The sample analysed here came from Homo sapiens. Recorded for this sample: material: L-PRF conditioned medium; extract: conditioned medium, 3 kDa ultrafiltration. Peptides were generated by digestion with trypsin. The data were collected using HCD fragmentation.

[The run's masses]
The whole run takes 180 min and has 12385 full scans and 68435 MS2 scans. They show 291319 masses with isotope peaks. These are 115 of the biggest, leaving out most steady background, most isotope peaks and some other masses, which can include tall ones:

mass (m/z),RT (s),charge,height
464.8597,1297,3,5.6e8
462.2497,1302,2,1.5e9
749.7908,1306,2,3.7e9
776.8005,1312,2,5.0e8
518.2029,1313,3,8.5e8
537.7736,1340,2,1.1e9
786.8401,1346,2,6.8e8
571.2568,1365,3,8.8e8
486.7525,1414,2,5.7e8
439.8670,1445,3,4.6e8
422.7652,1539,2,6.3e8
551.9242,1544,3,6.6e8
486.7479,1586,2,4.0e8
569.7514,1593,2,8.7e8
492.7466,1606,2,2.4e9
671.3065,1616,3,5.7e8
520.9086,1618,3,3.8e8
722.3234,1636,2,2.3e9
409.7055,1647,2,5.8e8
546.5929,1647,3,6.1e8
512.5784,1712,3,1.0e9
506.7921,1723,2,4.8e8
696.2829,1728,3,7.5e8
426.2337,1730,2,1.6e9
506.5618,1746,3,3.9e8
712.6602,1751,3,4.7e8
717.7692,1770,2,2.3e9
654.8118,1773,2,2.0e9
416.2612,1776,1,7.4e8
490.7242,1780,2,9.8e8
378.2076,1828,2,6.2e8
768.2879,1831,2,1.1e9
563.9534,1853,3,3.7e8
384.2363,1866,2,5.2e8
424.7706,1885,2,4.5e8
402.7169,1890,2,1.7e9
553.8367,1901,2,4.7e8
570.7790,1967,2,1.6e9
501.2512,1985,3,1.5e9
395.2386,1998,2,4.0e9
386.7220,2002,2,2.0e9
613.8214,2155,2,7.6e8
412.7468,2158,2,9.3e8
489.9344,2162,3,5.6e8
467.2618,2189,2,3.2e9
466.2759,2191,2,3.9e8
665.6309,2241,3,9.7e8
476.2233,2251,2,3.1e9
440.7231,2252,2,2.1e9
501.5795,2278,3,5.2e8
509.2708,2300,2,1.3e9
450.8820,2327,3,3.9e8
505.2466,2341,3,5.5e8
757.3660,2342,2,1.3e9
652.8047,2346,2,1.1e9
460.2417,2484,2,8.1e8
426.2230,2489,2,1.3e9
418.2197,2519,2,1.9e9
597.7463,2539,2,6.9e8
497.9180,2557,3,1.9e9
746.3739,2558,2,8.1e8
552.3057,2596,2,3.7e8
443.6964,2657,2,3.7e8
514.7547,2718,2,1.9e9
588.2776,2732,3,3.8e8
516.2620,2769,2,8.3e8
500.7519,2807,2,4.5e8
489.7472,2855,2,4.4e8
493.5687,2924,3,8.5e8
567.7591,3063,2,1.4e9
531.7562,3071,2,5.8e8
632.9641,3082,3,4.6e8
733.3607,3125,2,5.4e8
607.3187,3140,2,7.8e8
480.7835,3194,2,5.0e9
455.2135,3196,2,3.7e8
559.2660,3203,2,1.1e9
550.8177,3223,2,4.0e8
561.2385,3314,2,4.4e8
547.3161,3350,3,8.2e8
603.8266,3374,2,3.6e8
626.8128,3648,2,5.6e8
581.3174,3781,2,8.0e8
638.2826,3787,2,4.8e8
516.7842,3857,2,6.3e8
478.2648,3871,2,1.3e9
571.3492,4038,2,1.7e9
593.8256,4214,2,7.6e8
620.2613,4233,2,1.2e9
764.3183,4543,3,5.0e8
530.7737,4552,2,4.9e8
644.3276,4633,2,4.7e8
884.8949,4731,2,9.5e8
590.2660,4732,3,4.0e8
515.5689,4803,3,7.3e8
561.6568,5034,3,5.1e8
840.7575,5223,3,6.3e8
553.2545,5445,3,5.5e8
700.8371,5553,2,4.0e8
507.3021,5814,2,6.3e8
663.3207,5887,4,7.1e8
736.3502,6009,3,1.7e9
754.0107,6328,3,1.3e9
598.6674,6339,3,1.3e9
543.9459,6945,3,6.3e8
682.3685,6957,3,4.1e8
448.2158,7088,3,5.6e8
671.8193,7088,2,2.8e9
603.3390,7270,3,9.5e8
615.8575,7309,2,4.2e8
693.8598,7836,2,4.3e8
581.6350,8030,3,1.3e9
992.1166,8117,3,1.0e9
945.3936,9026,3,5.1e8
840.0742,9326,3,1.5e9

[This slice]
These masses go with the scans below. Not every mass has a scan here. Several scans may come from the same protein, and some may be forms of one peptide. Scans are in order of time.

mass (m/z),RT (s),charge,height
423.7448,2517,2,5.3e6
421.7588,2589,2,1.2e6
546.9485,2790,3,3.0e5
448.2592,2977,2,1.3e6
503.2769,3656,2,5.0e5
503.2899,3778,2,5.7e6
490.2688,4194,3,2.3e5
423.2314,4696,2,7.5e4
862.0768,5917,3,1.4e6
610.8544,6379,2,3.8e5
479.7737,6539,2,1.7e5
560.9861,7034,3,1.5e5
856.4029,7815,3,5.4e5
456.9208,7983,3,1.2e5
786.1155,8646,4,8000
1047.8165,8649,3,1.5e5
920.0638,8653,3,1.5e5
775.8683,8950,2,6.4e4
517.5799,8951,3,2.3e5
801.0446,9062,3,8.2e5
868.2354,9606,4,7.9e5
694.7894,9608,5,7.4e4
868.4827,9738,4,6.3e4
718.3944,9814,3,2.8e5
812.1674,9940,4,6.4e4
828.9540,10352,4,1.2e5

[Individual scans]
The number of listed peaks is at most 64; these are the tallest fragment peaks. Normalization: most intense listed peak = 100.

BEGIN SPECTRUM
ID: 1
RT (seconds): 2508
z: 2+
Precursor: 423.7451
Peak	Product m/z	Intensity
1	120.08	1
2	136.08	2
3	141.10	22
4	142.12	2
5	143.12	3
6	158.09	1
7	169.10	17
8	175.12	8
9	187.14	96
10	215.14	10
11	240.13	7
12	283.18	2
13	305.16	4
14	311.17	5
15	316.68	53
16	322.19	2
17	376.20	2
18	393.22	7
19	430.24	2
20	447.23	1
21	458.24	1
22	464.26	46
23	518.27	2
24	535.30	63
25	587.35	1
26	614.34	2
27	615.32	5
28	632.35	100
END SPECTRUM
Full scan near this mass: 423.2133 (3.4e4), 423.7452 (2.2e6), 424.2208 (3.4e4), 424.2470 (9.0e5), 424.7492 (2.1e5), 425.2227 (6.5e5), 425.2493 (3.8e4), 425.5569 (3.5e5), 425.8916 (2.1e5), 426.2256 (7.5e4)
Candidates, best first:
  TLPAAAFR, 99%
Source protein: Platelet glycoprotein V (GP5, P40197)
Matched peaks:
m/z 632.35: y6
m/z 187.14: a2
m/z 535.30: y5
m/z 316.68: y6^2+
m/z 464.26: y4
m/z 141.10: int PA-CO
m/z 169.10: int PA
m/z 215.14: b2
m/z 175.12: y1
m/z 393.22: y3
m/z 240.13: int PAA
m/z 311.17: int PAAA
m/z 615.32: y6-NH3
m/z 305.16: y2-NH3
m/z 322.19: y2
m/z 376.20: y3-NH3
m/z 518.27: y5-NH3
m/z 158.09: y1-NH3
m/z 447.23: y4-NH3
m/z 120.08: imm. F
m/z 458.24: int PAAAF

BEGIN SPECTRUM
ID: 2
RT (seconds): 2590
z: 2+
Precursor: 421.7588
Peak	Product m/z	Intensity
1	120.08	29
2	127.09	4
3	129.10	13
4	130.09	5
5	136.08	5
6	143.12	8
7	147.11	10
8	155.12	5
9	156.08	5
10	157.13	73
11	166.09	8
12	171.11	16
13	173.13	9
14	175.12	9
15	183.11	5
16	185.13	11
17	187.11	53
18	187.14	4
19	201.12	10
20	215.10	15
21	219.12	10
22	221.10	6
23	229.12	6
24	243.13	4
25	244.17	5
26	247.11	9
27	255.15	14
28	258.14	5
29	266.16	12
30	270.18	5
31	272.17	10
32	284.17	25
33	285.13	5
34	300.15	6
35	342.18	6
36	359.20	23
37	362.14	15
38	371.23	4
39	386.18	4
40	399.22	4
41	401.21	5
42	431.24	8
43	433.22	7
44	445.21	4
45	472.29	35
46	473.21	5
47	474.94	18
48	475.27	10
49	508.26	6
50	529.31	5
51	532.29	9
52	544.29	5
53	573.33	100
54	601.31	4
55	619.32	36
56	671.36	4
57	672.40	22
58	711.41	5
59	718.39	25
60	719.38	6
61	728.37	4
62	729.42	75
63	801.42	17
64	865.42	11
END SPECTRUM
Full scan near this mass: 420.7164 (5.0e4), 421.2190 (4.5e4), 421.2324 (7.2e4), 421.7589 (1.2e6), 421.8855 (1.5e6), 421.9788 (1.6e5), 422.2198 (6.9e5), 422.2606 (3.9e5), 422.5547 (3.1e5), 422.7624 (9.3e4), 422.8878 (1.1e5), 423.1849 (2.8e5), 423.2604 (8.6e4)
Candidates, best first:
  LGVTLSPR, 99%
Source protein: Platelet glycoprotein V (GP5, P40197)
Matched peaks:
m/z 573.33: y5
m/z 729.42: y7
m/z 472.29: y4
m/z 359.20: y3
m/z 672.40: y6
m/z 171.11: b2
m/z 255.15: y2-NH3
m/z 272.17: y2
m/z 175.12: y1
m/z 143.12: a2
m/z 342.18: y3-NH3
m/z 258.14: int GVT
m/z 270.18: b3
m/z 711.41: y7-H2O
m/z 399.22: int TLSP
m/z 371.23: b4

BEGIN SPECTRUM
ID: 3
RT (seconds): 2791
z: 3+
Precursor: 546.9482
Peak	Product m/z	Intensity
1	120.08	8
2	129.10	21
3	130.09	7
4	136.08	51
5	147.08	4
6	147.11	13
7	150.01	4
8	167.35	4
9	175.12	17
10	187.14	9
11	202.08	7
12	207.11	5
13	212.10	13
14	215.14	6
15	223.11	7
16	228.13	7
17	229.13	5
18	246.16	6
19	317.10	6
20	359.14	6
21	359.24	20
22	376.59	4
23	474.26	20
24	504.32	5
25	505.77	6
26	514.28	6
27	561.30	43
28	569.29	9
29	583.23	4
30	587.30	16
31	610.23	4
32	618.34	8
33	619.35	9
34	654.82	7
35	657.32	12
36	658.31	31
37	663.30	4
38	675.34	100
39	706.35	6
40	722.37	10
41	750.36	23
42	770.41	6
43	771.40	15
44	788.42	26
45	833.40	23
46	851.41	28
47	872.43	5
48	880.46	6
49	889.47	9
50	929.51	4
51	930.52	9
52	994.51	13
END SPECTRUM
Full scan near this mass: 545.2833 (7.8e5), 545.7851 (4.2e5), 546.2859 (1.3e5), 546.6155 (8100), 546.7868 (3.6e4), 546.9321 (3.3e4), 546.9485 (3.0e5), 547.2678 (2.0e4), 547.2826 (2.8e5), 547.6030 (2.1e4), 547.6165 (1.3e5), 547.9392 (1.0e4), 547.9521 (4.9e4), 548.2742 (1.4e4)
Candidates, best first:
  KLEESYTLNSDLAR, 99%
Source protein: Leukocyte elastase inhibitor (SERPINB1, P30740)
Matched peaks:
m/z 675.34: y6
m/z 136.08: imm. Y
m/z 561.30: y5
m/z 658.31: y6-NH3
m/z 851.41: b7
m/z 788.42: y7
m/z 750.36: b6
m/z 833.40: b7-H2O
m/z 474.26: y4
m/z 359.24: y3
m/z 175.12: y1
m/z 587.30: b5
m/z 771.40: y7-NH3
m/z 657.32: y6-H2O
m/z 722.37: a6
m/z 569.29: b5-H2O
m/z 187.14: int TL-CO
m/z 889.47: y8
m/z 202.08: int NS
m/z 228.13: int LN
m/z 215.14: int TL
m/z 246.16: y2
m/z 770.41: y7-H2O
m/z 229.13: y2-NH3

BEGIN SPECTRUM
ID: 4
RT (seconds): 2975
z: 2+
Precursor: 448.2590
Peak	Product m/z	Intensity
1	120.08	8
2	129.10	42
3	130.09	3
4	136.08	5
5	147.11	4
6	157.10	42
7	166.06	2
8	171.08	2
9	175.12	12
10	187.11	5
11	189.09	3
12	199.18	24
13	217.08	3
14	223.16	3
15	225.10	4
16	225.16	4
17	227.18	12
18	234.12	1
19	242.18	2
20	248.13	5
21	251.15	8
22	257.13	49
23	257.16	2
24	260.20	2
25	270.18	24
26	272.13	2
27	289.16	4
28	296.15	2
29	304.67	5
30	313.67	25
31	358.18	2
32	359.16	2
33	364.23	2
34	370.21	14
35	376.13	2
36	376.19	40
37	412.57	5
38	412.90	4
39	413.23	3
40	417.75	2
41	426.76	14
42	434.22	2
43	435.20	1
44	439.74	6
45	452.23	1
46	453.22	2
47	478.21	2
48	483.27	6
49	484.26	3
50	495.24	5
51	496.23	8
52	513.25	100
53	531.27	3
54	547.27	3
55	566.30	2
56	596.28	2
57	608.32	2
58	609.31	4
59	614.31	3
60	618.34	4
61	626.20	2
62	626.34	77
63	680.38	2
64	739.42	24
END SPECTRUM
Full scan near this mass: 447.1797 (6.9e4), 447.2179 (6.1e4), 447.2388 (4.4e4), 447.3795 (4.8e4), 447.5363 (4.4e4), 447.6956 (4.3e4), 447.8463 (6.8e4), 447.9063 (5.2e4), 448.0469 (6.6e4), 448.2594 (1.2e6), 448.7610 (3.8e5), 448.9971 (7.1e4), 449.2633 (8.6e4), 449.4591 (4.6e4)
Candidates, best first:
  [+43.0058]-LLLHSNR, 90%
Source protein: Platelet glycoprotein V (GP5, P40197)
Matched peaks:
m/z 513.25: y4
m/z 626.34: y5
m/z 257.13: y4^2+
m/z 129.10: a1
m/z 157.10: b1
m/z 376.19: y3
m/z 313.67: y5^2+
m/z 739.42: y6
m/z 199.18: int LL-CO
m/z 270.18: b2
m/z 370.21: y6^2+
m/z 175.12: y1
m/z 227.18: int LL
m/z 496.23: y4-NH3
m/z 251.15: int LH
m/z 439.74: p-NH3^2+
m/z 248.13: y4-H2O^2+
m/z 304.67: y5-H2O^2+
m/z 495.24: y4-H2O
m/z 609.31: y5-NH3
m/z 225.10: int HS
m/z 289.16: y2
m/z 223.16: int LH-CO
m/z 242.18: a2
m/z 608.32: y5-H2O
m/z 358.18: y3-H2O
m/z 272.13: y2-NH3
m/z 364.23: int LLH

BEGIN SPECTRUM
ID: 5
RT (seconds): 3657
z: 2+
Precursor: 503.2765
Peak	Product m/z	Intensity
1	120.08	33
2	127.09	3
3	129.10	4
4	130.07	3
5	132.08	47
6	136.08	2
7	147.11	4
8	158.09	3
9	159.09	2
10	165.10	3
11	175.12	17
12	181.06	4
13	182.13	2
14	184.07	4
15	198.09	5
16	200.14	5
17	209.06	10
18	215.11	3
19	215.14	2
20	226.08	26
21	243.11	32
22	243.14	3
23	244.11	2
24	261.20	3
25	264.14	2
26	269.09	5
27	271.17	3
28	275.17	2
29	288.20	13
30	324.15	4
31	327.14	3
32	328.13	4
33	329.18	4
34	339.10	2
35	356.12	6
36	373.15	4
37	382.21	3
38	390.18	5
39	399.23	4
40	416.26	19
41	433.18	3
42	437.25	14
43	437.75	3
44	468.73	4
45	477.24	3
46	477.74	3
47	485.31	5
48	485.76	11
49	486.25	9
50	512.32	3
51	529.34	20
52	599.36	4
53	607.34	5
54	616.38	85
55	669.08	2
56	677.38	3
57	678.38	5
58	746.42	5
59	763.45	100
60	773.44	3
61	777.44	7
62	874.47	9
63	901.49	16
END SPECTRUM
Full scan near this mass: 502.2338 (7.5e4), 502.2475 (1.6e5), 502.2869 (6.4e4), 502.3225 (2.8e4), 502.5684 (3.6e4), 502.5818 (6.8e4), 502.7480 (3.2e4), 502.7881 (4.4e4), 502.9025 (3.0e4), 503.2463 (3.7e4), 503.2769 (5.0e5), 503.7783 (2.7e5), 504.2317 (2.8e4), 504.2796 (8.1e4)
Candidates, best first:
  GGQFSLIQR, 55%
  GQGFSLIQR, 15%
The order of two neighbouring residues is in doubt.
Matched peaks (top candidate):
m/z 763.45: y6
m/z 616.38: y5
m/z 120.08: imm. F
m/z 243.11: b3
m/z 226.08: b3-NH3
m/z 529.34: y4
m/z 416.26: y3
m/z 175.12: y1
m/z 437.25: y7-H2O^2+
m/z 874.47: y7-NH3
m/z 746.42: y6-NH3
m/z 390.18: b4
m/z 399.23: y3-NH3
m/z 373.15: b4-NH3
m/z 599.36: y5-NH3
m/z 512.32: y4-NH3
m/z 215.11: a3
m/z 158.09: y1-NH3
m/z 437.75: y7-NH3^2+

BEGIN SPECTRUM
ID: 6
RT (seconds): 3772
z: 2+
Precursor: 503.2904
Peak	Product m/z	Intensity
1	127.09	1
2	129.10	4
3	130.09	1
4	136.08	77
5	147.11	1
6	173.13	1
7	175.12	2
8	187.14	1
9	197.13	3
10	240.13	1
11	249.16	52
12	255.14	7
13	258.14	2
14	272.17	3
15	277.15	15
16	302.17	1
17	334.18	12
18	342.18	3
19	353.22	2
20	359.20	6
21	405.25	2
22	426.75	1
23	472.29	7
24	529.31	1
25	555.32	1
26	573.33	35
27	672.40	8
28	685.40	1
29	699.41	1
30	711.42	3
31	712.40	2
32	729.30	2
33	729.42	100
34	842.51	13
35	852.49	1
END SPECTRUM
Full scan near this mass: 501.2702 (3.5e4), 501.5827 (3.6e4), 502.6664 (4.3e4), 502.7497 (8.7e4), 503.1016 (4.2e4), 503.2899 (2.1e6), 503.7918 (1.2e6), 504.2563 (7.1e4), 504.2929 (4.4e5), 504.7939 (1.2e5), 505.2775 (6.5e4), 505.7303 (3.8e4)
Against scan 2, this peptide measures about 163.06 Da heavier. Recurring here: that scan's y1, y2, y3, y4, y5, y6 and y7. Shifted by that mass: that scan's b2 to 334.18 (b3 here).
Candidates, best first:
  YLGVTLSPR, 99%
Source protein: Platelet glycoprotein V (GP5, P40197)
Matched peaks:
m/z 729.42: y7
m/z 136.08: imm. Y
m/z 249.16: a2
m/z 573.33: y5
m/z 277.15: b2
m/z 842.51: y8
m/z 334.18: b3
m/z 672.40: y6
m/z 472.29: y4
m/z 255.14: y2-NH3
m/z 359.20: y3
m/z 272.17: y2
m/z 342.18: y3-NH3
m/z 711.42: y7-H2O
m/z 258.14: int GVT
m/z 175.12: y1
m/z 712.40: y7-NH3
m/z 240.13: int GVT-H2O
m/z 555.32: y5-H2O
m/z 302.17: int TLS

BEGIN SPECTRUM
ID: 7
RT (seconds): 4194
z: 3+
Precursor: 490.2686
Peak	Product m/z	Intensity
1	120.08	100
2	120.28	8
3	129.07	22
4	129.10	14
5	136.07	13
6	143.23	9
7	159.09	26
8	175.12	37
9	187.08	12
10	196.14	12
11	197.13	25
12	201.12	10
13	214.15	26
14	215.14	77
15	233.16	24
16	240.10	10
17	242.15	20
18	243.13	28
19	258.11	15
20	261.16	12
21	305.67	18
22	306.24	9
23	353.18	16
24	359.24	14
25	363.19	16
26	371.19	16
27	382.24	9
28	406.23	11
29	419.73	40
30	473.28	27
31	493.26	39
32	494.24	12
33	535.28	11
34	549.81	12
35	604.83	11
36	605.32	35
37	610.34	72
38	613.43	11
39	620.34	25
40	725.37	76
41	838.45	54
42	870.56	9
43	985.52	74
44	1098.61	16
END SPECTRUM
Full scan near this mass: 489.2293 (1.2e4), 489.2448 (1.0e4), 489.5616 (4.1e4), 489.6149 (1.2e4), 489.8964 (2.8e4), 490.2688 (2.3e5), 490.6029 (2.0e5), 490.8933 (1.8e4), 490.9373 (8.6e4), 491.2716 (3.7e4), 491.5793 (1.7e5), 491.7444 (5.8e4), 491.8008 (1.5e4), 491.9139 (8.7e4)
Candidates, best first:
  LEQLFLDHNALR, 99%
Source protein: Platelet glycoprotein V (GP5, P40197)
Matched peaks:
m/z 120.08: imm. F
m/z 215.14: a2
m/z 725.37: y6
m/z 985.52: y8
m/z 610.34: y5
m/z 838.45: y7
m/z 419.73: y7^2+
m/z 493.26: y8^2+
m/z 175.12: y1
m/z 605.32: y10-NH3^2+
m/z 243.13: b2
m/z 473.28: y4
m/z 214.15: int QL-CO
m/z 233.16: int LF-CO
m/z 242.15: int QL
m/z 305.67: y5^2+
m/z 353.18: b3-H2O
m/z 371.19: b3
m/z 1098.61: y9
m/z 363.19: y6^2+
m/z 258.11: int EQ
m/z 359.24: y3
m/z 261.16: int LF
m/z 549.81: y9^2+
m/z 604.83: y10-H2O^2+
m/z 240.10: int EQ-H2O

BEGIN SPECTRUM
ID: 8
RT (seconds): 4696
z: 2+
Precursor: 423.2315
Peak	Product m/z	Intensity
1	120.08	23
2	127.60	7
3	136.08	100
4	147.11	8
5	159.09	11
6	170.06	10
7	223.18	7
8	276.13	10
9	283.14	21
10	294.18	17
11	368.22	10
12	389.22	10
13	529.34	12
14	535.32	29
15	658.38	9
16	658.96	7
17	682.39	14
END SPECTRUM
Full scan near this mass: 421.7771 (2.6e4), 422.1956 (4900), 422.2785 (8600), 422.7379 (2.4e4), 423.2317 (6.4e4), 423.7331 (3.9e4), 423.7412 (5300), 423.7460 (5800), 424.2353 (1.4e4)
Candidates, best first:
  YFGALFK, 98%
Source protein: Cas scaffolding protein family member 4 (CASS4, Q9NQ75)
Matched peaks:
m/z 136.08: imm. Y
m/z 535.32: y5
m/z 120.08: imm. F
m/z 283.14: a2
m/z 294.18: y2
m/z 682.39: y6
m/z 276.13: int FGA
m/z 389.22: int FGAL
m/z 147.11: y1

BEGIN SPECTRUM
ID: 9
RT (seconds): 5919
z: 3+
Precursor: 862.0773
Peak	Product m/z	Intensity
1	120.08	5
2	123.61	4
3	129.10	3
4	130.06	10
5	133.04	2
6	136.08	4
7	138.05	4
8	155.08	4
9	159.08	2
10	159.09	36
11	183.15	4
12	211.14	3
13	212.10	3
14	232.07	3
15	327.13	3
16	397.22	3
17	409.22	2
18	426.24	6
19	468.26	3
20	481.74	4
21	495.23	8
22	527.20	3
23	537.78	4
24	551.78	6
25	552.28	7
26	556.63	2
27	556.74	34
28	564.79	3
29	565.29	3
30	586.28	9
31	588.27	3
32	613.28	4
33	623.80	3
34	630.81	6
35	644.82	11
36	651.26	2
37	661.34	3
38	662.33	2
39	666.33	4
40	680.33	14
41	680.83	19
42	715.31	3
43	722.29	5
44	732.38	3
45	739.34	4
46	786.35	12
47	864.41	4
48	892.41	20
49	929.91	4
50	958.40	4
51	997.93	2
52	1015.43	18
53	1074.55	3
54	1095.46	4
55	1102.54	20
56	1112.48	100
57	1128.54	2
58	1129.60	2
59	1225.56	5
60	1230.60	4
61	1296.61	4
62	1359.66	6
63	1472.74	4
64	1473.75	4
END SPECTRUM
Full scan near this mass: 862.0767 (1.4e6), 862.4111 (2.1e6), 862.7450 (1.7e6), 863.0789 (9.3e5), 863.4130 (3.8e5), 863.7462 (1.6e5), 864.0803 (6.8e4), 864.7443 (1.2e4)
Candidates, best first:
  C[+57.0215]AGPGAHAGLPLWALPGGDAEC[+57.0215]PGPR, 99%
Source protein: Platelet glycoprotein V (GP5, P40197)
Matched peaks:
m/z 1112.48: y11
m/z 159.09: imm. W
m/z 556.74: y11^2+
m/z 1102.54: b12
m/z 892.41: b10
m/z 680.83: b14^2+ M+1
m/z 1015.43: y10
m/z 680.33: b14^2+
m/z 786.35: y7
m/z 644.82: b13^2+
m/z 586.28: y5
m/z 495.23: b11^2+
m/z 552.28: b12^2+ M+1
m/z 551.78: b12^2+
m/z 426.24: y4
m/z 1359.66: b14
m/z 1225.56: y12
m/z 722.29: b8
m/z 1473.75: b15 M+1
m/z 958.40: y9
m/z 183.15: int LP-CO
m/z 155.08: int GP
m/z 1472.74: b15
m/z 864.41: a10
m/z 1095.46: y11-NH3
m/z 613.28: y12^2+
m/z 1296.61: y13
m/z 715.31: y6
m/z 327.13: int PGGD
m/z 211.14: int LP
m/z 232.07: b2
m/z 468.26: int PLWA
m/z 397.22: int PLW
m/z 1074.55: a12
m/z 212.10: int GPG
m/z 527.20: int PGGDAE
m/z 409.22: y4-NH3
m/z 133.04: a1
m/z 651.26: b7

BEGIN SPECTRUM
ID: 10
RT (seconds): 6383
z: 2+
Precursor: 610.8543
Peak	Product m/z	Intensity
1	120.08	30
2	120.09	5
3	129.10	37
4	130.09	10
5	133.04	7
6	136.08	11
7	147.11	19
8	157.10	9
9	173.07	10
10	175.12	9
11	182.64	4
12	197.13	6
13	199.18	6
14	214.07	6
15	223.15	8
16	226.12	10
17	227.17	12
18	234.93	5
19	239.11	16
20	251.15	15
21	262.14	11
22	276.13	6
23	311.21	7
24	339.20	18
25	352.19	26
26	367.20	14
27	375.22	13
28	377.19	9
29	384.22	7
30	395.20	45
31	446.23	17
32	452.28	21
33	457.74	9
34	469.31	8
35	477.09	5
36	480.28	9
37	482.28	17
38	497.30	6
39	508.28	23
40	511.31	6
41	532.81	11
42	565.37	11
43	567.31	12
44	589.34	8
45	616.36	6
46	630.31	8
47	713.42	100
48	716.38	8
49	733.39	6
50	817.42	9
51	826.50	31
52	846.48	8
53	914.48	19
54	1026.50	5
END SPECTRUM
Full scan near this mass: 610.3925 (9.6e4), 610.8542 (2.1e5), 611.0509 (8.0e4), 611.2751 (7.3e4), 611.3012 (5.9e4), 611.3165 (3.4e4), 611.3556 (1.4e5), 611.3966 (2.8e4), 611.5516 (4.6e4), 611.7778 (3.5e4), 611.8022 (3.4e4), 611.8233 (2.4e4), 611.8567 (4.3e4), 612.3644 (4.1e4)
Candidates, best first:
  [+43.0058]-ITHLPGALLDK, 85%
Source protein: Platelet glycoprotein V (GP5, P40197)
Matched peaks:
m/z 713.42: y7
m/z 395.20: b3
m/z 129.10: a1
m/z 826.50: y8
m/z 508.28: b4
m/z 452.28: int PGALL
m/z 147.11: y1
m/z 339.20: int LPGA
m/z 482.28: y9^2+
m/z 239.11: int TH
m/z 251.15: int HL
m/z 367.20: b7^2+
m/z 375.22: y3
m/z 567.31: int PGALLD
m/z 227.17: int LL
m/z 532.81: y10^2+
m/z 262.14: y2
m/z 130.09: y1-NH3
m/z 226.12: int PGA
m/z 480.28: b9^2+
m/z 377.19: b3-H2O
m/z 157.10: b1
m/z 223.15: int HL-CO
m/z 846.48: b8
m/z 199.18: int LL-CO
m/z 733.39: b7
m/z 616.36: y6

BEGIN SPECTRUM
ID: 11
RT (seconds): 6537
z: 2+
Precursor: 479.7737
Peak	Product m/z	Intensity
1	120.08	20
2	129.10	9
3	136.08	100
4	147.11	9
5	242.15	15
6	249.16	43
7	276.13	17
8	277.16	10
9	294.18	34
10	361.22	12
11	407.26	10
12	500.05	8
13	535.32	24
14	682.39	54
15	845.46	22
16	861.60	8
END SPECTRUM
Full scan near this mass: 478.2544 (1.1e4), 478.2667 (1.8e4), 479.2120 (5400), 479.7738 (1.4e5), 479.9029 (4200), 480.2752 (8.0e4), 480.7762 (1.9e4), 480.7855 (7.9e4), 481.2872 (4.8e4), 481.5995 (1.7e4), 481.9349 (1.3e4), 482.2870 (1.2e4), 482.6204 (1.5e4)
Against scan 8, the neutral mass is about 113.08 Da heavier. The peaks in common include scan 8's y1, y2, y5 and y6.
Candidates, best first:
  LYFGALFK, 99%
Source protein: Cas scaffolding protein family member 4 (CASS4, Q9NQ75)
Matched peaks:
m/z 136.08: imm. Y
m/z 682.39: y6
m/z 249.16: a2
m/z 294.18: y2
m/z 535.32: y5
m/z 845.46: y7
m/z 120.08: imm. F
m/z 276.13: int FGA
m/z 242.15: int GAL
m/z 407.26: y3
m/z 277.16: b2
m/z 147.11: y1
m/z 129.10: y1-H2O

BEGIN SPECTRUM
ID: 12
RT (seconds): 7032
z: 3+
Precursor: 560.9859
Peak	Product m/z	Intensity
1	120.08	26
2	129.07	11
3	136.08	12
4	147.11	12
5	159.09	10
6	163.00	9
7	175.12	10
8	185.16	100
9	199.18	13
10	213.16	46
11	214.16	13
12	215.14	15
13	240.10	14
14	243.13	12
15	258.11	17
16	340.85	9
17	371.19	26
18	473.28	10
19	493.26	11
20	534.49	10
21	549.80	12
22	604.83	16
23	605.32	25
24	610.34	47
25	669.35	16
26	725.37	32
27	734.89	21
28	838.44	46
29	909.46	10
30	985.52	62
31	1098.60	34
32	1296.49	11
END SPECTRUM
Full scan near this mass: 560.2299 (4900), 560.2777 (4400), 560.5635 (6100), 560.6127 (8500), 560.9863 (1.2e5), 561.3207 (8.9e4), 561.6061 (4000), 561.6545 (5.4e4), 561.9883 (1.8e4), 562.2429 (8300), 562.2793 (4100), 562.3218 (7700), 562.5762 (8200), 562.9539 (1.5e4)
Against scan 7, the neutral mass is about 212.15 Da heavier. The peaks in common include scan 7's y4, y5, y6, y7, y8, y8^2+, y9 and y9^2+.
Candidates, best first:
  VLLEQLFLDHNALR, 99%
Source protein: Platelet glycoprotein V (GP5, P40197)
Matched peaks:
m/z 185.16: a2
m/z 985.52: y8
m/z 610.34: y5
m/z 838.44: y7
m/z 213.16: b2
m/z 1098.60: y9
m/z 725.37: y6
m/z 371.19: int LEQ
m/z 120.08: imm. F
m/z 605.32: y10-NH3^2+
m/z 734.89: y12^2+
m/z 258.11: int EQ
m/z 669.35: y11-H2O^2+
m/z 604.83: y10-H2O^2+
m/z 215.14: int LE-CO
m/z 240.10: int EQ-H2O
m/z 549.80: y9^2+
m/z 243.13: int LE
m/z 493.26: y8^2+
m/z 473.28: y4
m/z 175.12: y1

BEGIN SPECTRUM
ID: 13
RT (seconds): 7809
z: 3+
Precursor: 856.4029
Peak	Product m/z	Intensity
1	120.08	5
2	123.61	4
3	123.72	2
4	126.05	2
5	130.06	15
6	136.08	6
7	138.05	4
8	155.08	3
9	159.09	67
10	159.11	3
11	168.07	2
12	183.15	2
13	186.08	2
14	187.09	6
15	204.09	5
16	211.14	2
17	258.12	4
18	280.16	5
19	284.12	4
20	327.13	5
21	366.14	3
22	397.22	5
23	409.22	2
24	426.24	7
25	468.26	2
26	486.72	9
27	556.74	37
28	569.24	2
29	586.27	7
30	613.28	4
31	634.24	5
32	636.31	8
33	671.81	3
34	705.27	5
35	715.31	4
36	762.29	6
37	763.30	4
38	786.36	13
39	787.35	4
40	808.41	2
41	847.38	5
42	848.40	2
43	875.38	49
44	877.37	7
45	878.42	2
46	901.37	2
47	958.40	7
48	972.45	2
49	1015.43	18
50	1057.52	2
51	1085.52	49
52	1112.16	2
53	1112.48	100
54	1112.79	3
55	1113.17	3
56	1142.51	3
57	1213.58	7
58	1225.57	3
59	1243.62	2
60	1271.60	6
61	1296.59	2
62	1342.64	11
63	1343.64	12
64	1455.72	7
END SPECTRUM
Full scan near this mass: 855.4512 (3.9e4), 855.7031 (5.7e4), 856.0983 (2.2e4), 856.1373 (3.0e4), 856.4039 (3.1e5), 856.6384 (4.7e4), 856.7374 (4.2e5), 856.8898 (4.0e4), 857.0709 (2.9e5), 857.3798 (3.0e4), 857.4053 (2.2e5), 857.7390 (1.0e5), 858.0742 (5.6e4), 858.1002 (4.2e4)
Relative to scan 9, the neutral mass is about 17.02 Da lighter. Shared peaks include that scan's y7, y9, y10, y11, y11^2+, y12, y12^2+ and y13. Shifted by that mass, divided by the ion's charge: scan 9's b7 to 634.24, b8 to 705.27, b10 to 875.38, b11^2+ to 486.72, b12 to 1085.52.
Candidates, best first:
  C[+39.9949]AGPGAHAGLPLWALPGGDAEC[+57.0215]PGPR, 65%
Source protein: Platelet glycoprotein V (GP5, P40197), if the peptide is right
Matched peaks:
m/z 1112.48: y11
m/z 159.09: imm. W
m/z 1085.52: b12
m/z 875.38: b10
m/z 556.74: y11^2+
m/z 1015.43: y10
m/z 786.36: y7
m/z 1343.64: b14 M+1
m/z 1342.64: b14
m/z 486.72: b11^2+
m/z 636.31: b13^2+
m/z 426.24: y4
m/z 958.40: y9
m/z 586.27: y5
m/z 1455.72: b15
m/z 1271.60: b13
m/z 762.29: b9
m/z 397.22: int PLW
m/z 634.24: b7
m/z 705.27: b8
m/z 327.13: int PGGD
m/z 847.38: a10
m/z 715.31: y6
m/z 258.12: int WA
m/z 613.28: y12^2+
m/z 1225.57: y12
m/z 671.81: b14^2+
m/z 155.08: int GP
m/z 901.37: y8
m/z 1057.52: a12
m/z 1296.59: y13
m/z 183.15: int LP-CO
m/z 409.22: y4-NH3
m/z 468.26: int PLWA
m/z 211.14: int LP

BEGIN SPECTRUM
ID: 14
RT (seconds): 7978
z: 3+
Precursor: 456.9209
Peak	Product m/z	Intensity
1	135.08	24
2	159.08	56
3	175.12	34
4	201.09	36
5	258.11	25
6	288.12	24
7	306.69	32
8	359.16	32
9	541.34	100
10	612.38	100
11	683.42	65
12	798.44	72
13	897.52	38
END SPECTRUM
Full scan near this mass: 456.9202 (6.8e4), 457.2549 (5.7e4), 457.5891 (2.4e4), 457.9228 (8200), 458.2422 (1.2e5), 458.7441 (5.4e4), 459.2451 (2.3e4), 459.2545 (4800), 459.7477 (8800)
Candidates, best first:
  TGEAIVDAALS[-18.0106]ALR, 85%
Source protein: Protein disulfide-isomerase A6 (PDIA6, Q15084)
Matched peaks:
m/z 612.38: y6
m/z 541.34: y5
m/z 798.44: y8
m/z 683.42: y7
m/z 159.08: b2
m/z 897.52: y9
m/z 201.09: int EA
m/z 175.12: y1
m/z 306.69: y6^2+
m/z 258.11: int GEA
m/z 288.12: b3

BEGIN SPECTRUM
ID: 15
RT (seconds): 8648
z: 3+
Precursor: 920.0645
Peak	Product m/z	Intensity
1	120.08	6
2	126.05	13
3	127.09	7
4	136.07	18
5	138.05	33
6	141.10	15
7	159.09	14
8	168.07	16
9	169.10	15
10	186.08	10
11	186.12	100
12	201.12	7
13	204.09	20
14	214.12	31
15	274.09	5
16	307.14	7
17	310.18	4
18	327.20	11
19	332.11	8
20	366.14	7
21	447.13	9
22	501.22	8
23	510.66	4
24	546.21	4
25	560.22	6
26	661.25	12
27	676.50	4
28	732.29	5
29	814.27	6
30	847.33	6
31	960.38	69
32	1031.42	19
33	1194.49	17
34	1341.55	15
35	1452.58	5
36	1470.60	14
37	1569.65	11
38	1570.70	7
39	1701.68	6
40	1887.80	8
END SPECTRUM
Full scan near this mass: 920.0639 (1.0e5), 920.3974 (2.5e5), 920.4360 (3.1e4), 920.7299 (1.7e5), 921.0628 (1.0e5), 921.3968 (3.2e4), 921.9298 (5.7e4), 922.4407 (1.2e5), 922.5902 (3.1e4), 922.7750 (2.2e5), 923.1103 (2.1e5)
Candidates, best first:
  NVLDSEDVWMVEFYAP[+15.9949]WC[+57.0215]GHC[+57.0215]K, 55%
  NVLDSEDVWMVEFYAPW[+15.9949]C[+57.0215]GHC[+57.0215]K, 20%
The doubt is over which residue is modified.
Source protein: Protein disulfide-isomerase A6 (PDIA6, Q15084), if the peptide is right
Matched peaks (top candidate):
m/z 186.12: a2
m/z 960.38: y7
m/z 214.12: b2
m/z 1031.42: y8
m/z 136.07: imm. Y
m/z 1194.49: y9
m/z 1341.55: y10
m/z 1470.60: y11
m/z 159.09: imm. W
m/z 661.25: y5
m/z 327.20: b3
m/z 1569.65: y12
m/z 447.13: int DSED
m/z 501.22: y4
m/z 332.11: int DSE
m/z 307.14: y2
m/z 120.08: imm. F
m/z 847.33: y6
m/z 1452.58: y11-H2O
m/z 310.18: b3-NH3

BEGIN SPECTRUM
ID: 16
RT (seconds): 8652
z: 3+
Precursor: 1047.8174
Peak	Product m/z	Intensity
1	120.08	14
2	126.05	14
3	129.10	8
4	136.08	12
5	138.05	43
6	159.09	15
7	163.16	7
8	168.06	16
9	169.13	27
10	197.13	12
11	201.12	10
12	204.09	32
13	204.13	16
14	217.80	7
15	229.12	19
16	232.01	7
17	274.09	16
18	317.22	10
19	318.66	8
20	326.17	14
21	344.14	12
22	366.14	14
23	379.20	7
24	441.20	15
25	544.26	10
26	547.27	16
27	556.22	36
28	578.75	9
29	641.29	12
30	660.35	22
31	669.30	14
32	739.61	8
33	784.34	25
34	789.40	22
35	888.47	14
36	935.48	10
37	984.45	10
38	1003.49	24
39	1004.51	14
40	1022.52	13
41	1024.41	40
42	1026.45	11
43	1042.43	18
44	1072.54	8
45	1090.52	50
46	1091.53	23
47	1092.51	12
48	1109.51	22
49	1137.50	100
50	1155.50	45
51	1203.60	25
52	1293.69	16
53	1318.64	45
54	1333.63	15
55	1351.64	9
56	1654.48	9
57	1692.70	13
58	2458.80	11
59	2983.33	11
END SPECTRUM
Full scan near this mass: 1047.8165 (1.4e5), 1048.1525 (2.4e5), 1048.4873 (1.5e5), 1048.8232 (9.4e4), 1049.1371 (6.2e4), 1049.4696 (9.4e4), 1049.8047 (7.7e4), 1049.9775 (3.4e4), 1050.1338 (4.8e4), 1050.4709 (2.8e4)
Candidates, best first:
  EPWDGRDGELPVEDDIDLSDVELDDLGK, 90%
Source protein: Protein disulfide-isomerase A6 (PDIA6, Q15084)
Matched peaks:
m/z 1137.50: b10-H2O
m/z 1090.52: y10
m/z 1318.64: y12
m/z 1155.50: b10
m/z 1024.41: b9-H2O
m/z 556.22: int PVEDD
m/z 169.13: int PV-CO
m/z 1203.60: y11
m/z 1003.49: y9
m/z 660.35: y6
m/z 789.40: y7
m/z 229.12: int VE
m/z 1042.43: b9
m/z 204.13: y2
m/z 547.27: y5
m/z 159.09: imm. W
m/z 1333.63: b12-H2O
m/z 888.47: y8
m/z 326.17: int PVE
m/z 1692.70: b15-H2O
m/z 197.13: int PV
m/z 344.14: int VED
m/z 1026.45: b18^2+
m/z 317.22: y3
m/z 201.12: int LS
m/z 1351.64: b12
m/z 129.10: y1-H2O

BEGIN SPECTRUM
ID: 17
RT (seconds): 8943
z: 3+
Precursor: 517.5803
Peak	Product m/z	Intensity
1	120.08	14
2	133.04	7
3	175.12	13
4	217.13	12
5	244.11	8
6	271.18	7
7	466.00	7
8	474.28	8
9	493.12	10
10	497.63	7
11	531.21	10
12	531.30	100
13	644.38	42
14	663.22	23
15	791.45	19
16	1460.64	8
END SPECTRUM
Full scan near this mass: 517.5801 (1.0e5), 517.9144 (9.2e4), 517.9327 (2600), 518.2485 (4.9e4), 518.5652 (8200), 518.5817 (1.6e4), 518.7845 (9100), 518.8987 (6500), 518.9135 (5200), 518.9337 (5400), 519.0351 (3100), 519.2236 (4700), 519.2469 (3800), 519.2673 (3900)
Candidates, best first:
  C[+57.0215]DC[+57.0215]GLGPFLGWLR, 99%
Source protein: Platelet glycoprotein V (GP5, P40197)
Matched peaks:
m/z 531.30: y4
m/z 644.38: y5
m/z 663.22: b6
m/z 791.45: y6
m/z 120.08: imm. F
m/z 175.12: y1
m/z 493.12: b4
m/z 244.11: int GW
m/z 474.28: y3
m/z 271.18: y2-NH3

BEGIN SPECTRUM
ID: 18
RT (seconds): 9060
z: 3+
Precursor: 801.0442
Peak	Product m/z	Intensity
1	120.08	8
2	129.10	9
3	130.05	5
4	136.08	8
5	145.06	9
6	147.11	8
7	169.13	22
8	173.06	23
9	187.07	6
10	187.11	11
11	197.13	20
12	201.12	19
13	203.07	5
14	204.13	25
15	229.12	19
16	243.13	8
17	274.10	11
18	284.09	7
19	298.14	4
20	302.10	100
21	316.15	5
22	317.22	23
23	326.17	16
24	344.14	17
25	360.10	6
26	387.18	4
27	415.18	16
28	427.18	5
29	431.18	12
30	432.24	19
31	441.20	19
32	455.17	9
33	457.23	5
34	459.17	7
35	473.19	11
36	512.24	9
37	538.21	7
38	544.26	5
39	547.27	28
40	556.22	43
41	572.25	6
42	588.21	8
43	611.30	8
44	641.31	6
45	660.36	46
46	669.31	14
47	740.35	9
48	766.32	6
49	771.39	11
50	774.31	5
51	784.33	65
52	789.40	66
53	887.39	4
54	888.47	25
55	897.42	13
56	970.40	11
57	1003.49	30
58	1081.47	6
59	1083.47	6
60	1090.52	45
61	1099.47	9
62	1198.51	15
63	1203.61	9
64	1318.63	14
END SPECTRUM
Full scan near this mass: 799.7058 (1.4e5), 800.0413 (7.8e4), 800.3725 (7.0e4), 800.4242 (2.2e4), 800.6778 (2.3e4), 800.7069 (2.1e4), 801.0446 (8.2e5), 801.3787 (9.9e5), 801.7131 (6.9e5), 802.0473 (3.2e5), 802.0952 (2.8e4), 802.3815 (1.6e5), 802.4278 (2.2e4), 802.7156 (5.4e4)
Relative to scan 16, this peptide measures about 740.32 Da lighter. Shared peaks include scan 16's y5, y6, y7, y8, y9, y10, y11 and y12. Moved by the same mass: scan 16's b10 to 415.18 (b4 here).
Candidates, best first:
  DGELPVEDDIDLSDVELDDLGK, 99%
Source protein: Protein disulfide-isomerase A6 (PDIA6, Q15084)
Matched peaks:
m/z 302.10: b3
m/z 789.40: y7
m/z 660.36: y6
m/z 1090.52: y10
m/z 556.22: int PVEDD
m/z 1003.49: y9
m/z 547.27: y5
m/z 204.13: y2
m/z 888.47: y8
m/z 317.22: y3
m/z 173.06: b2
m/z 169.13: int PV-CO
m/z 197.13: int PV
m/z 201.12: int LS
m/z 432.24: y4
m/z 441.20: int PVED
m/z 229.12: int VE
m/z 344.14: int VED
m/z 326.17: int PVE
m/z 415.18: b4
m/z 1198.51: b11
m/z 1318.63: y12
m/z 669.31: int PVEDDI
m/z 431.18: int DLSD
m/z 187.11: y2-NH3
m/z 771.39: y7-H2O
m/z 970.40: b9
m/z 473.19: int EDDI
m/z 274.10: a3
m/z 129.10: y1-H2O
m/z 1203.61: y11
m/z 740.35: b7
m/z 145.06: a2
m/z 512.24: b5
m/z 611.30: b6
m/z 243.13: int EL
m/z 147.11: y1
m/z 284.09: b3-H2O
m/z 459.17: int VEDD
m/z 1083.47: b10
m/z 187.07: int GE
m/z 360.10: int EDD
m/z 203.07: int SD
m/z 457.23: int DIDL
m/z 316.15: int DLS
m/z 298.14: int DLS-H2O
m/z 887.39: y16-NH3^2+

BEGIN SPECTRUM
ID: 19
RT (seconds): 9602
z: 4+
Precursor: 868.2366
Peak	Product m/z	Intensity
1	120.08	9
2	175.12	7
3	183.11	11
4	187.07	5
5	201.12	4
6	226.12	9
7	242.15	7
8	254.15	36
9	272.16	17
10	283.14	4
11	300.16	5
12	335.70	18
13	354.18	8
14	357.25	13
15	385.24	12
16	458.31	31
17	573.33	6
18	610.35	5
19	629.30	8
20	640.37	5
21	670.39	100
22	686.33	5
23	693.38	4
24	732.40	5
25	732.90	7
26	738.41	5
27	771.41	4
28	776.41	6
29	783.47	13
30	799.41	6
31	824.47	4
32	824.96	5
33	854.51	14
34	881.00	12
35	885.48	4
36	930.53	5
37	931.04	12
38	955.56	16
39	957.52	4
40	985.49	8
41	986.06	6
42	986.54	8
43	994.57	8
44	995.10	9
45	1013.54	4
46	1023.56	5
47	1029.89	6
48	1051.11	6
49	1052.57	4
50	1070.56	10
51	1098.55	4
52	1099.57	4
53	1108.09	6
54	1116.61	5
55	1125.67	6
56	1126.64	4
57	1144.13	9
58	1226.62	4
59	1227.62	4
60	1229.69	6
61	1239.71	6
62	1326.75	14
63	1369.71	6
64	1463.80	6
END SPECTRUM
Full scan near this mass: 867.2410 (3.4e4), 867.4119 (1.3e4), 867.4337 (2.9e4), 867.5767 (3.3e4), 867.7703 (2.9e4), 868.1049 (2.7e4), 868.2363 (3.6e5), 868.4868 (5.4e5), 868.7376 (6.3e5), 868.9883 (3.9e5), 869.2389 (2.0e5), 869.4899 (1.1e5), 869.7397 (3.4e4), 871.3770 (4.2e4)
Candidates, best first:
  LSALPQGAFQGLGELQVLALHSNGLTALPDGLLR, 99%
Source protein: Platelet glycoprotein V (GP5, P40197)
Matched peaks:
m/z 670.39: y6
m/z 254.15: b3-H2O
m/z 458.31: y4
m/z 335.70: y6^2+
m/z 272.16: b3
m/z 955.56: y9
m/z 854.51: y8
m/z 1326.75: y13
m/z 783.47: y7
m/z 357.25: a4
m/z 881.00: y17^2+
m/z 385.24: b4
m/z 183.11: b2-H2O
m/z 1070.56: b11
m/z 120.08: imm. F
m/z 1144.13: y22^2+
m/z 226.12: int PQ
m/z 629.30: int PQGAFQ
m/z 354.18: int PQGA
m/z 994.57: y19^2+
m/z 732.90: y14^2+ M+1
m/z 175.12: y1
m/z 242.15: int LQ
m/z 1051.11: y20^2+
m/z 1369.71: b14
m/z 986.06: y19-NH3^2+
m/z 1463.80: y14
m/z 1125.67: y11
m/z 1239.71: y12
m/z 573.33: y5
m/z 732.40: y14^2+
m/z 930.53: y18^2+
m/z 610.35: b6
m/z 300.16: int LGE
m/z 738.41: b8
m/z 187.07: int GE
m/z 1013.54: b10
m/z 201.12: b2
m/z 885.48: b9
m/z 824.47: y16^2+
m/z 283.14: int PQG

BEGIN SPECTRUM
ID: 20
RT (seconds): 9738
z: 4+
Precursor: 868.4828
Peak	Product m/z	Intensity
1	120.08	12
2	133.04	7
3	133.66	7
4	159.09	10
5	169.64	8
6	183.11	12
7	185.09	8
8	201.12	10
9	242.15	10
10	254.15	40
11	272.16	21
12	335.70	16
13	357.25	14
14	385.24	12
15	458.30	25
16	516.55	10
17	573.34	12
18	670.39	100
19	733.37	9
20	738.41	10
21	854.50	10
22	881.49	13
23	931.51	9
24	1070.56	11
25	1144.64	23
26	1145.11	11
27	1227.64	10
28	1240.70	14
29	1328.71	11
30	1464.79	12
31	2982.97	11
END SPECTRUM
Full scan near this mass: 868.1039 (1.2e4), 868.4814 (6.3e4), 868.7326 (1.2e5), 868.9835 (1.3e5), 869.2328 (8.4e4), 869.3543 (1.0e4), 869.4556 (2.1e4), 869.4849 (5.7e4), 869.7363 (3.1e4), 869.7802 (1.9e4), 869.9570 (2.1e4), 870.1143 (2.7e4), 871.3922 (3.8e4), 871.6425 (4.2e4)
Against scan 19, the neutral mass is about 0.98 Da heavier. Recurring here: that scan's b4, b8, b11, y4, y5, y6, y6^2+ and y8. Shifted by that mass, divided by the ion's charge: that scan's y12 to 1240.70, y14 to 1464.79, y17^2+ to 881.49, y22^2+ to 1144.64.
Candidates, best first:
  LSALPQGAFQGLGELQVLALHSN[+0.9840]GLTALPDGLLR, 85%
Source protein: Platelet glycoprotein V (GP5, P40197)
Matched peaks:
m/z 670.39: y6
m/z 254.15: b3-H2O
m/z 458.30: y4
m/z 1144.64: y22^2+
m/z 272.16: b3
m/z 335.70: y6^2+
m/z 1240.70: y12
m/z 357.25: a4
m/z 881.49: y17^2+
m/z 183.11: b2-H2O
m/z 1464.79: y14
m/z 385.24: b4
m/z 573.34: y5
m/z 120.08: imm. F
m/z 1070.56: b11
m/z 242.15: int LQ
m/z 201.12: b2
m/z 738.41: b8
m/z 854.50: y8

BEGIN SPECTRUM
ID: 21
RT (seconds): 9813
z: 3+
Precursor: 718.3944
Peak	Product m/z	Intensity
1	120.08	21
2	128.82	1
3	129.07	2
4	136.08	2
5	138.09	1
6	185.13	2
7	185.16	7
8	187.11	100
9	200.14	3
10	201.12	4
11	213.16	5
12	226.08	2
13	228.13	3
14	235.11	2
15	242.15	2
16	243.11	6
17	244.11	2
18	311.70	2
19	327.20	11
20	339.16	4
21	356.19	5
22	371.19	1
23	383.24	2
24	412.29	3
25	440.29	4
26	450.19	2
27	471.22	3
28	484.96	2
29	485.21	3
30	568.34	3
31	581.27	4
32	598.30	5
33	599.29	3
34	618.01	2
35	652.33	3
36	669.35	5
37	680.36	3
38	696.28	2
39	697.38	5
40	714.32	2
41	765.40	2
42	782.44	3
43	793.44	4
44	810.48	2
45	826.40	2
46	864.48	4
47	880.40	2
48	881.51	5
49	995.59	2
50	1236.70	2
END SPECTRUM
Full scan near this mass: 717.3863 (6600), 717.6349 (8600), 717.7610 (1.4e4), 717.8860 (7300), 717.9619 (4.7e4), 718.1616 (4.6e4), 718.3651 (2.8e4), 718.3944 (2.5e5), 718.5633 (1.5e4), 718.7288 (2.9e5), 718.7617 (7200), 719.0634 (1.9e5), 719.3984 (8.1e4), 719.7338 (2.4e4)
Candidates, best first:
  LVNLQELALNQNQLDFLPA, 99%
Source protein: Platelet glycoprotein V (GP5, P40197)
Matched peaks:
m/z 187.11: y2
m/z 120.08: imm. F
m/z 327.20: b3
m/z 185.16: a2
m/z 243.11: int NQ
m/z 697.38: b6
m/z 881.51: b8
m/z 356.19: int NLQ
m/z 213.16: b2
m/z 793.44: b7-NH3
m/z 864.48: b8-NH3
m/z 440.29: b4
m/z 228.13: int NL
m/z 412.29: a4
m/z 568.34: b5
m/z 680.36: b6-NH3
m/z 200.14: int NL-CO
m/z 485.21: int NQNQ
m/z 471.22: int NQLD
m/z 242.15: int LQ
m/z 810.48: b7
m/z 1236.70: b11
m/z 185.13: int LA
m/z 371.19: int LQE

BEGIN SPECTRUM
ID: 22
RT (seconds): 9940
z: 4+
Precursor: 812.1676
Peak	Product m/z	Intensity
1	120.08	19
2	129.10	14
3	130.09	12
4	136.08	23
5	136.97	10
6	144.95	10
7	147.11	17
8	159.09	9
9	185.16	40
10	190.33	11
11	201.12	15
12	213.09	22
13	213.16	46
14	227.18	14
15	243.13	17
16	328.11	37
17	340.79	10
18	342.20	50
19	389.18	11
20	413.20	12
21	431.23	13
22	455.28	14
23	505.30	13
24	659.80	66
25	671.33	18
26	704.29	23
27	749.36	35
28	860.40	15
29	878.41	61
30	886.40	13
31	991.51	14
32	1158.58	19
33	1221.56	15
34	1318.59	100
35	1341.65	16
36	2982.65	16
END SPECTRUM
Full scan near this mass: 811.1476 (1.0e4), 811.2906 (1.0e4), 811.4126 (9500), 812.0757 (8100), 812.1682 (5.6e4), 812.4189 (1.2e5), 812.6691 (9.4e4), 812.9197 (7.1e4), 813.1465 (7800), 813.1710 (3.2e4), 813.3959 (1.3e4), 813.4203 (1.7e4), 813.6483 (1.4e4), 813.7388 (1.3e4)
Candidates, best first:
  VLELPYQGEELSMVILLPDDIEDESTGLK, 90%
Source protein: Leukocyte elastase inhibitor (SERPINB1, P30740)
Matched peaks:
m/z 1318.59: y12
m/z 659.80: y12^2+
m/z 878.41: y8
m/z 342.20: b3
m/z 213.16: b2
m/z 185.16: a2
m/z 328.11: int PDD
m/z 749.36: y7
m/z 136.08: imm. Y
m/z 213.09: int PD
m/z 1158.58: b10
m/z 243.13: int LE
m/z 147.11: y1
m/z 1341.65: b12-NH3
m/z 201.12: y4-NH3^2+
m/z 1221.56: y11
m/z 860.40: y8-H2O
m/z 227.18: int IL
m/z 129.10: y1-H2O
m/z 991.51: y9
m/z 455.28: b4
m/z 431.23: int LSMV
m/z 505.30: y5
m/z 130.09: y1-NH3
m/z 389.18: int PYQ

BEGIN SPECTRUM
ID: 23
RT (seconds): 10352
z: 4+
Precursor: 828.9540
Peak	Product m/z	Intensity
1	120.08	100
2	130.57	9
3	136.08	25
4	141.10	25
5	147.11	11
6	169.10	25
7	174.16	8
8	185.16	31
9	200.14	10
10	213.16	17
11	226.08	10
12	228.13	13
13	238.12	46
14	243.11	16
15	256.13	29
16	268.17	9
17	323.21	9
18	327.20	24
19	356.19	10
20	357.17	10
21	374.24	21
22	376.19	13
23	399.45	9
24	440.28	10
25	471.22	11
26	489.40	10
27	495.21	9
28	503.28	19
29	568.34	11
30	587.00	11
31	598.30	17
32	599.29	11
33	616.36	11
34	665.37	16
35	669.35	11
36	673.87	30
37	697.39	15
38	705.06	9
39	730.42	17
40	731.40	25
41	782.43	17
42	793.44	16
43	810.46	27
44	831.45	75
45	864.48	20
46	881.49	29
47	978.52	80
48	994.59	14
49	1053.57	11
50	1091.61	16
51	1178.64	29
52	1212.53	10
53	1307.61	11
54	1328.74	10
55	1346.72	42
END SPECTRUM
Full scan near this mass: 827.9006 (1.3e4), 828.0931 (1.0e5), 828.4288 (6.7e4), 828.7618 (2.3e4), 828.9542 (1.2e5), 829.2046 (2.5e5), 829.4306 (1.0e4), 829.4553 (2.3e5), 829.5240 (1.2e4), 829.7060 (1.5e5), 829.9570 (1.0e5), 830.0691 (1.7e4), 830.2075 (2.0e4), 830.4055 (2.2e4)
Relative to scan 21, the neutral mass is about 1159.63 Da heavier. Recurring here: scan 21's b2, b3, b4, b5, b6 and b7. Shifted by that mass: that scan's y2 to 1346.72 (y12 here).
Candidates, best first:
  LVNLQELALNQNQLDFLPASLFTNLENLK, 99%
Source protein: Platelet glycoprotein V (GP5, P40197)
Matched peaks:
m/z 120.08: imm. F
m/z 978.52: y8
m/z 831.45: y7
m/z 238.12: int PAS-H2O
m/z 1346.72: y12
m/z 185.16: a2
m/z 673.87: y12^2+
m/z 256.13: int PAS
m/z 1178.64: y10
m/z 810.46: b7
m/z 141.10: int PA-CO
m/z 169.10: int PA
m/z 327.20: b3
m/z 374.24: y3
m/z 864.48: b8-NH3
m/z 503.28: y4
m/z 213.16: b2
m/z 243.11: int NQ
m/z 793.44: b7-NH3
m/z 1091.61: y9
m/z 697.39: b6
m/z 994.59: b9
m/z 376.19: int LDF
m/z 228.13: int NL
m/z 568.34: b5
m/z 147.11: y1
m/z 616.36: y5
m/z 200.14: int NL-CO
m/z 357.17: int QLD
m/z 440.28: b4
m/z 356.19: int NLQ

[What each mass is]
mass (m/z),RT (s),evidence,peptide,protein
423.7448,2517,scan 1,TLPAAAFR,GP5
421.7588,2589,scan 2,LGVTLSPR,GP5
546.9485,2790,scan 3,KLEESYTLNSDLAR,SERPINB1
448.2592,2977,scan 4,[+43.0058]-LLLHSNR,GP5
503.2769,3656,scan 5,GGQFSLIQR (uncertain),-
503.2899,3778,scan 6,YLGVTLSPR,GP5
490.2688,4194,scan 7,LEQLFLDHNALR,GP5
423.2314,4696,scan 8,YFGALFK,CASS4
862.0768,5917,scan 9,C[+57.0215]AGPGAHAGLPLWALPGGDAEC[+57.0215]PGPR,GP5
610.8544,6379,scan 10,[+43.0058]-ITHLPGALLDK,GP5
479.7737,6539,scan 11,LYFGALFK,CASS4
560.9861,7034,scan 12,VLLEQLFLDHNALR,GP5
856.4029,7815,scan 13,C[+39.9949]AGPGAHAGLPLWALPGGDAEC[+57.0215]PGPR (uncertain),"GP5, if the peptide is right"
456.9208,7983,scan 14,TGEAIVDAALS[-18.0106]ALR,PDIA6
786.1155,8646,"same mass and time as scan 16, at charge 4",EPWDGRDGELPVEDDIDLSDVELDDLGK,PDIA6
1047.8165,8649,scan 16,EPWDGRDGELPVEDDIDLSDVELDDLGK,PDIA6
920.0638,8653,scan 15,NVLDSEDVWMVEFYAP[+15.9949]WC[+57.0215]GHC[+57.0215]K (uncertain),"PDIA6, if the peptide is right"
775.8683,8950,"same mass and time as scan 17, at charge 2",C[+57.0215]DC[+57.0215]GLGPFLGWLR,GP5
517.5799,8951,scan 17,C[+57.0215]DC[+57.0215]GLGPFLGWLR,GP5
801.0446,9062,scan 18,DGELPVEDDIDLSDVELDDLGK,PDIA6
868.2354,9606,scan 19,LSALPQGAFQGLGELQVLALHSNGLTALPDGLLR,GP5
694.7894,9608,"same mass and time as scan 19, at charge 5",LSALPQGAFQGLGELQVLALHSNGLTALPDGLLR,GP5
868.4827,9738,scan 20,LSALPQGAFQGLGELQVLALHSN[+0.9840]GLTALPDGLLR,GP5
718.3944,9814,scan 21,LVNLQELALNQNQLDFLPA,GP5
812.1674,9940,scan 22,VLELPYQGEELSMVILLPDDIEDESTGLK,SERPINB1
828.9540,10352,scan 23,LVNLQELALNQNQLDFLPASLFTNLENLK,GP5

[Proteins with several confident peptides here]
- Scans 1, 2, 4, 6, 7, 9, 10, 12, 17, 19, 20, 21 and 23: 12 peptides of Platelet glycoprotein V (GP5, P40197). These scans cover residues 110-120, 122-135, 145-173, 199-205, 304-311, 318-360, 425-437 and 451-476 of its 560 residues. Scan 13 may belong here too.
- Scans 3 and 22: 2 peptides of Leukocyte elastase inhibitor (SERPINB1, P30740). These scans cover residues 216-244 and 277-290 of its 379 residues.
- Scans 8 and 11: 2 peptides of Cas scaffolding protein family member 4 (CASS4, Q9NQ75). These scans cover residues 678-685 of its 786 residues.
- Scans 14, 16 and 18: 3 peptides of Protein disulfide-isomerase A6 (PDIA6, Q15084). These scans cover residues 119-132 and 410-437 of its 440 residues. Scan 15 may belong here too.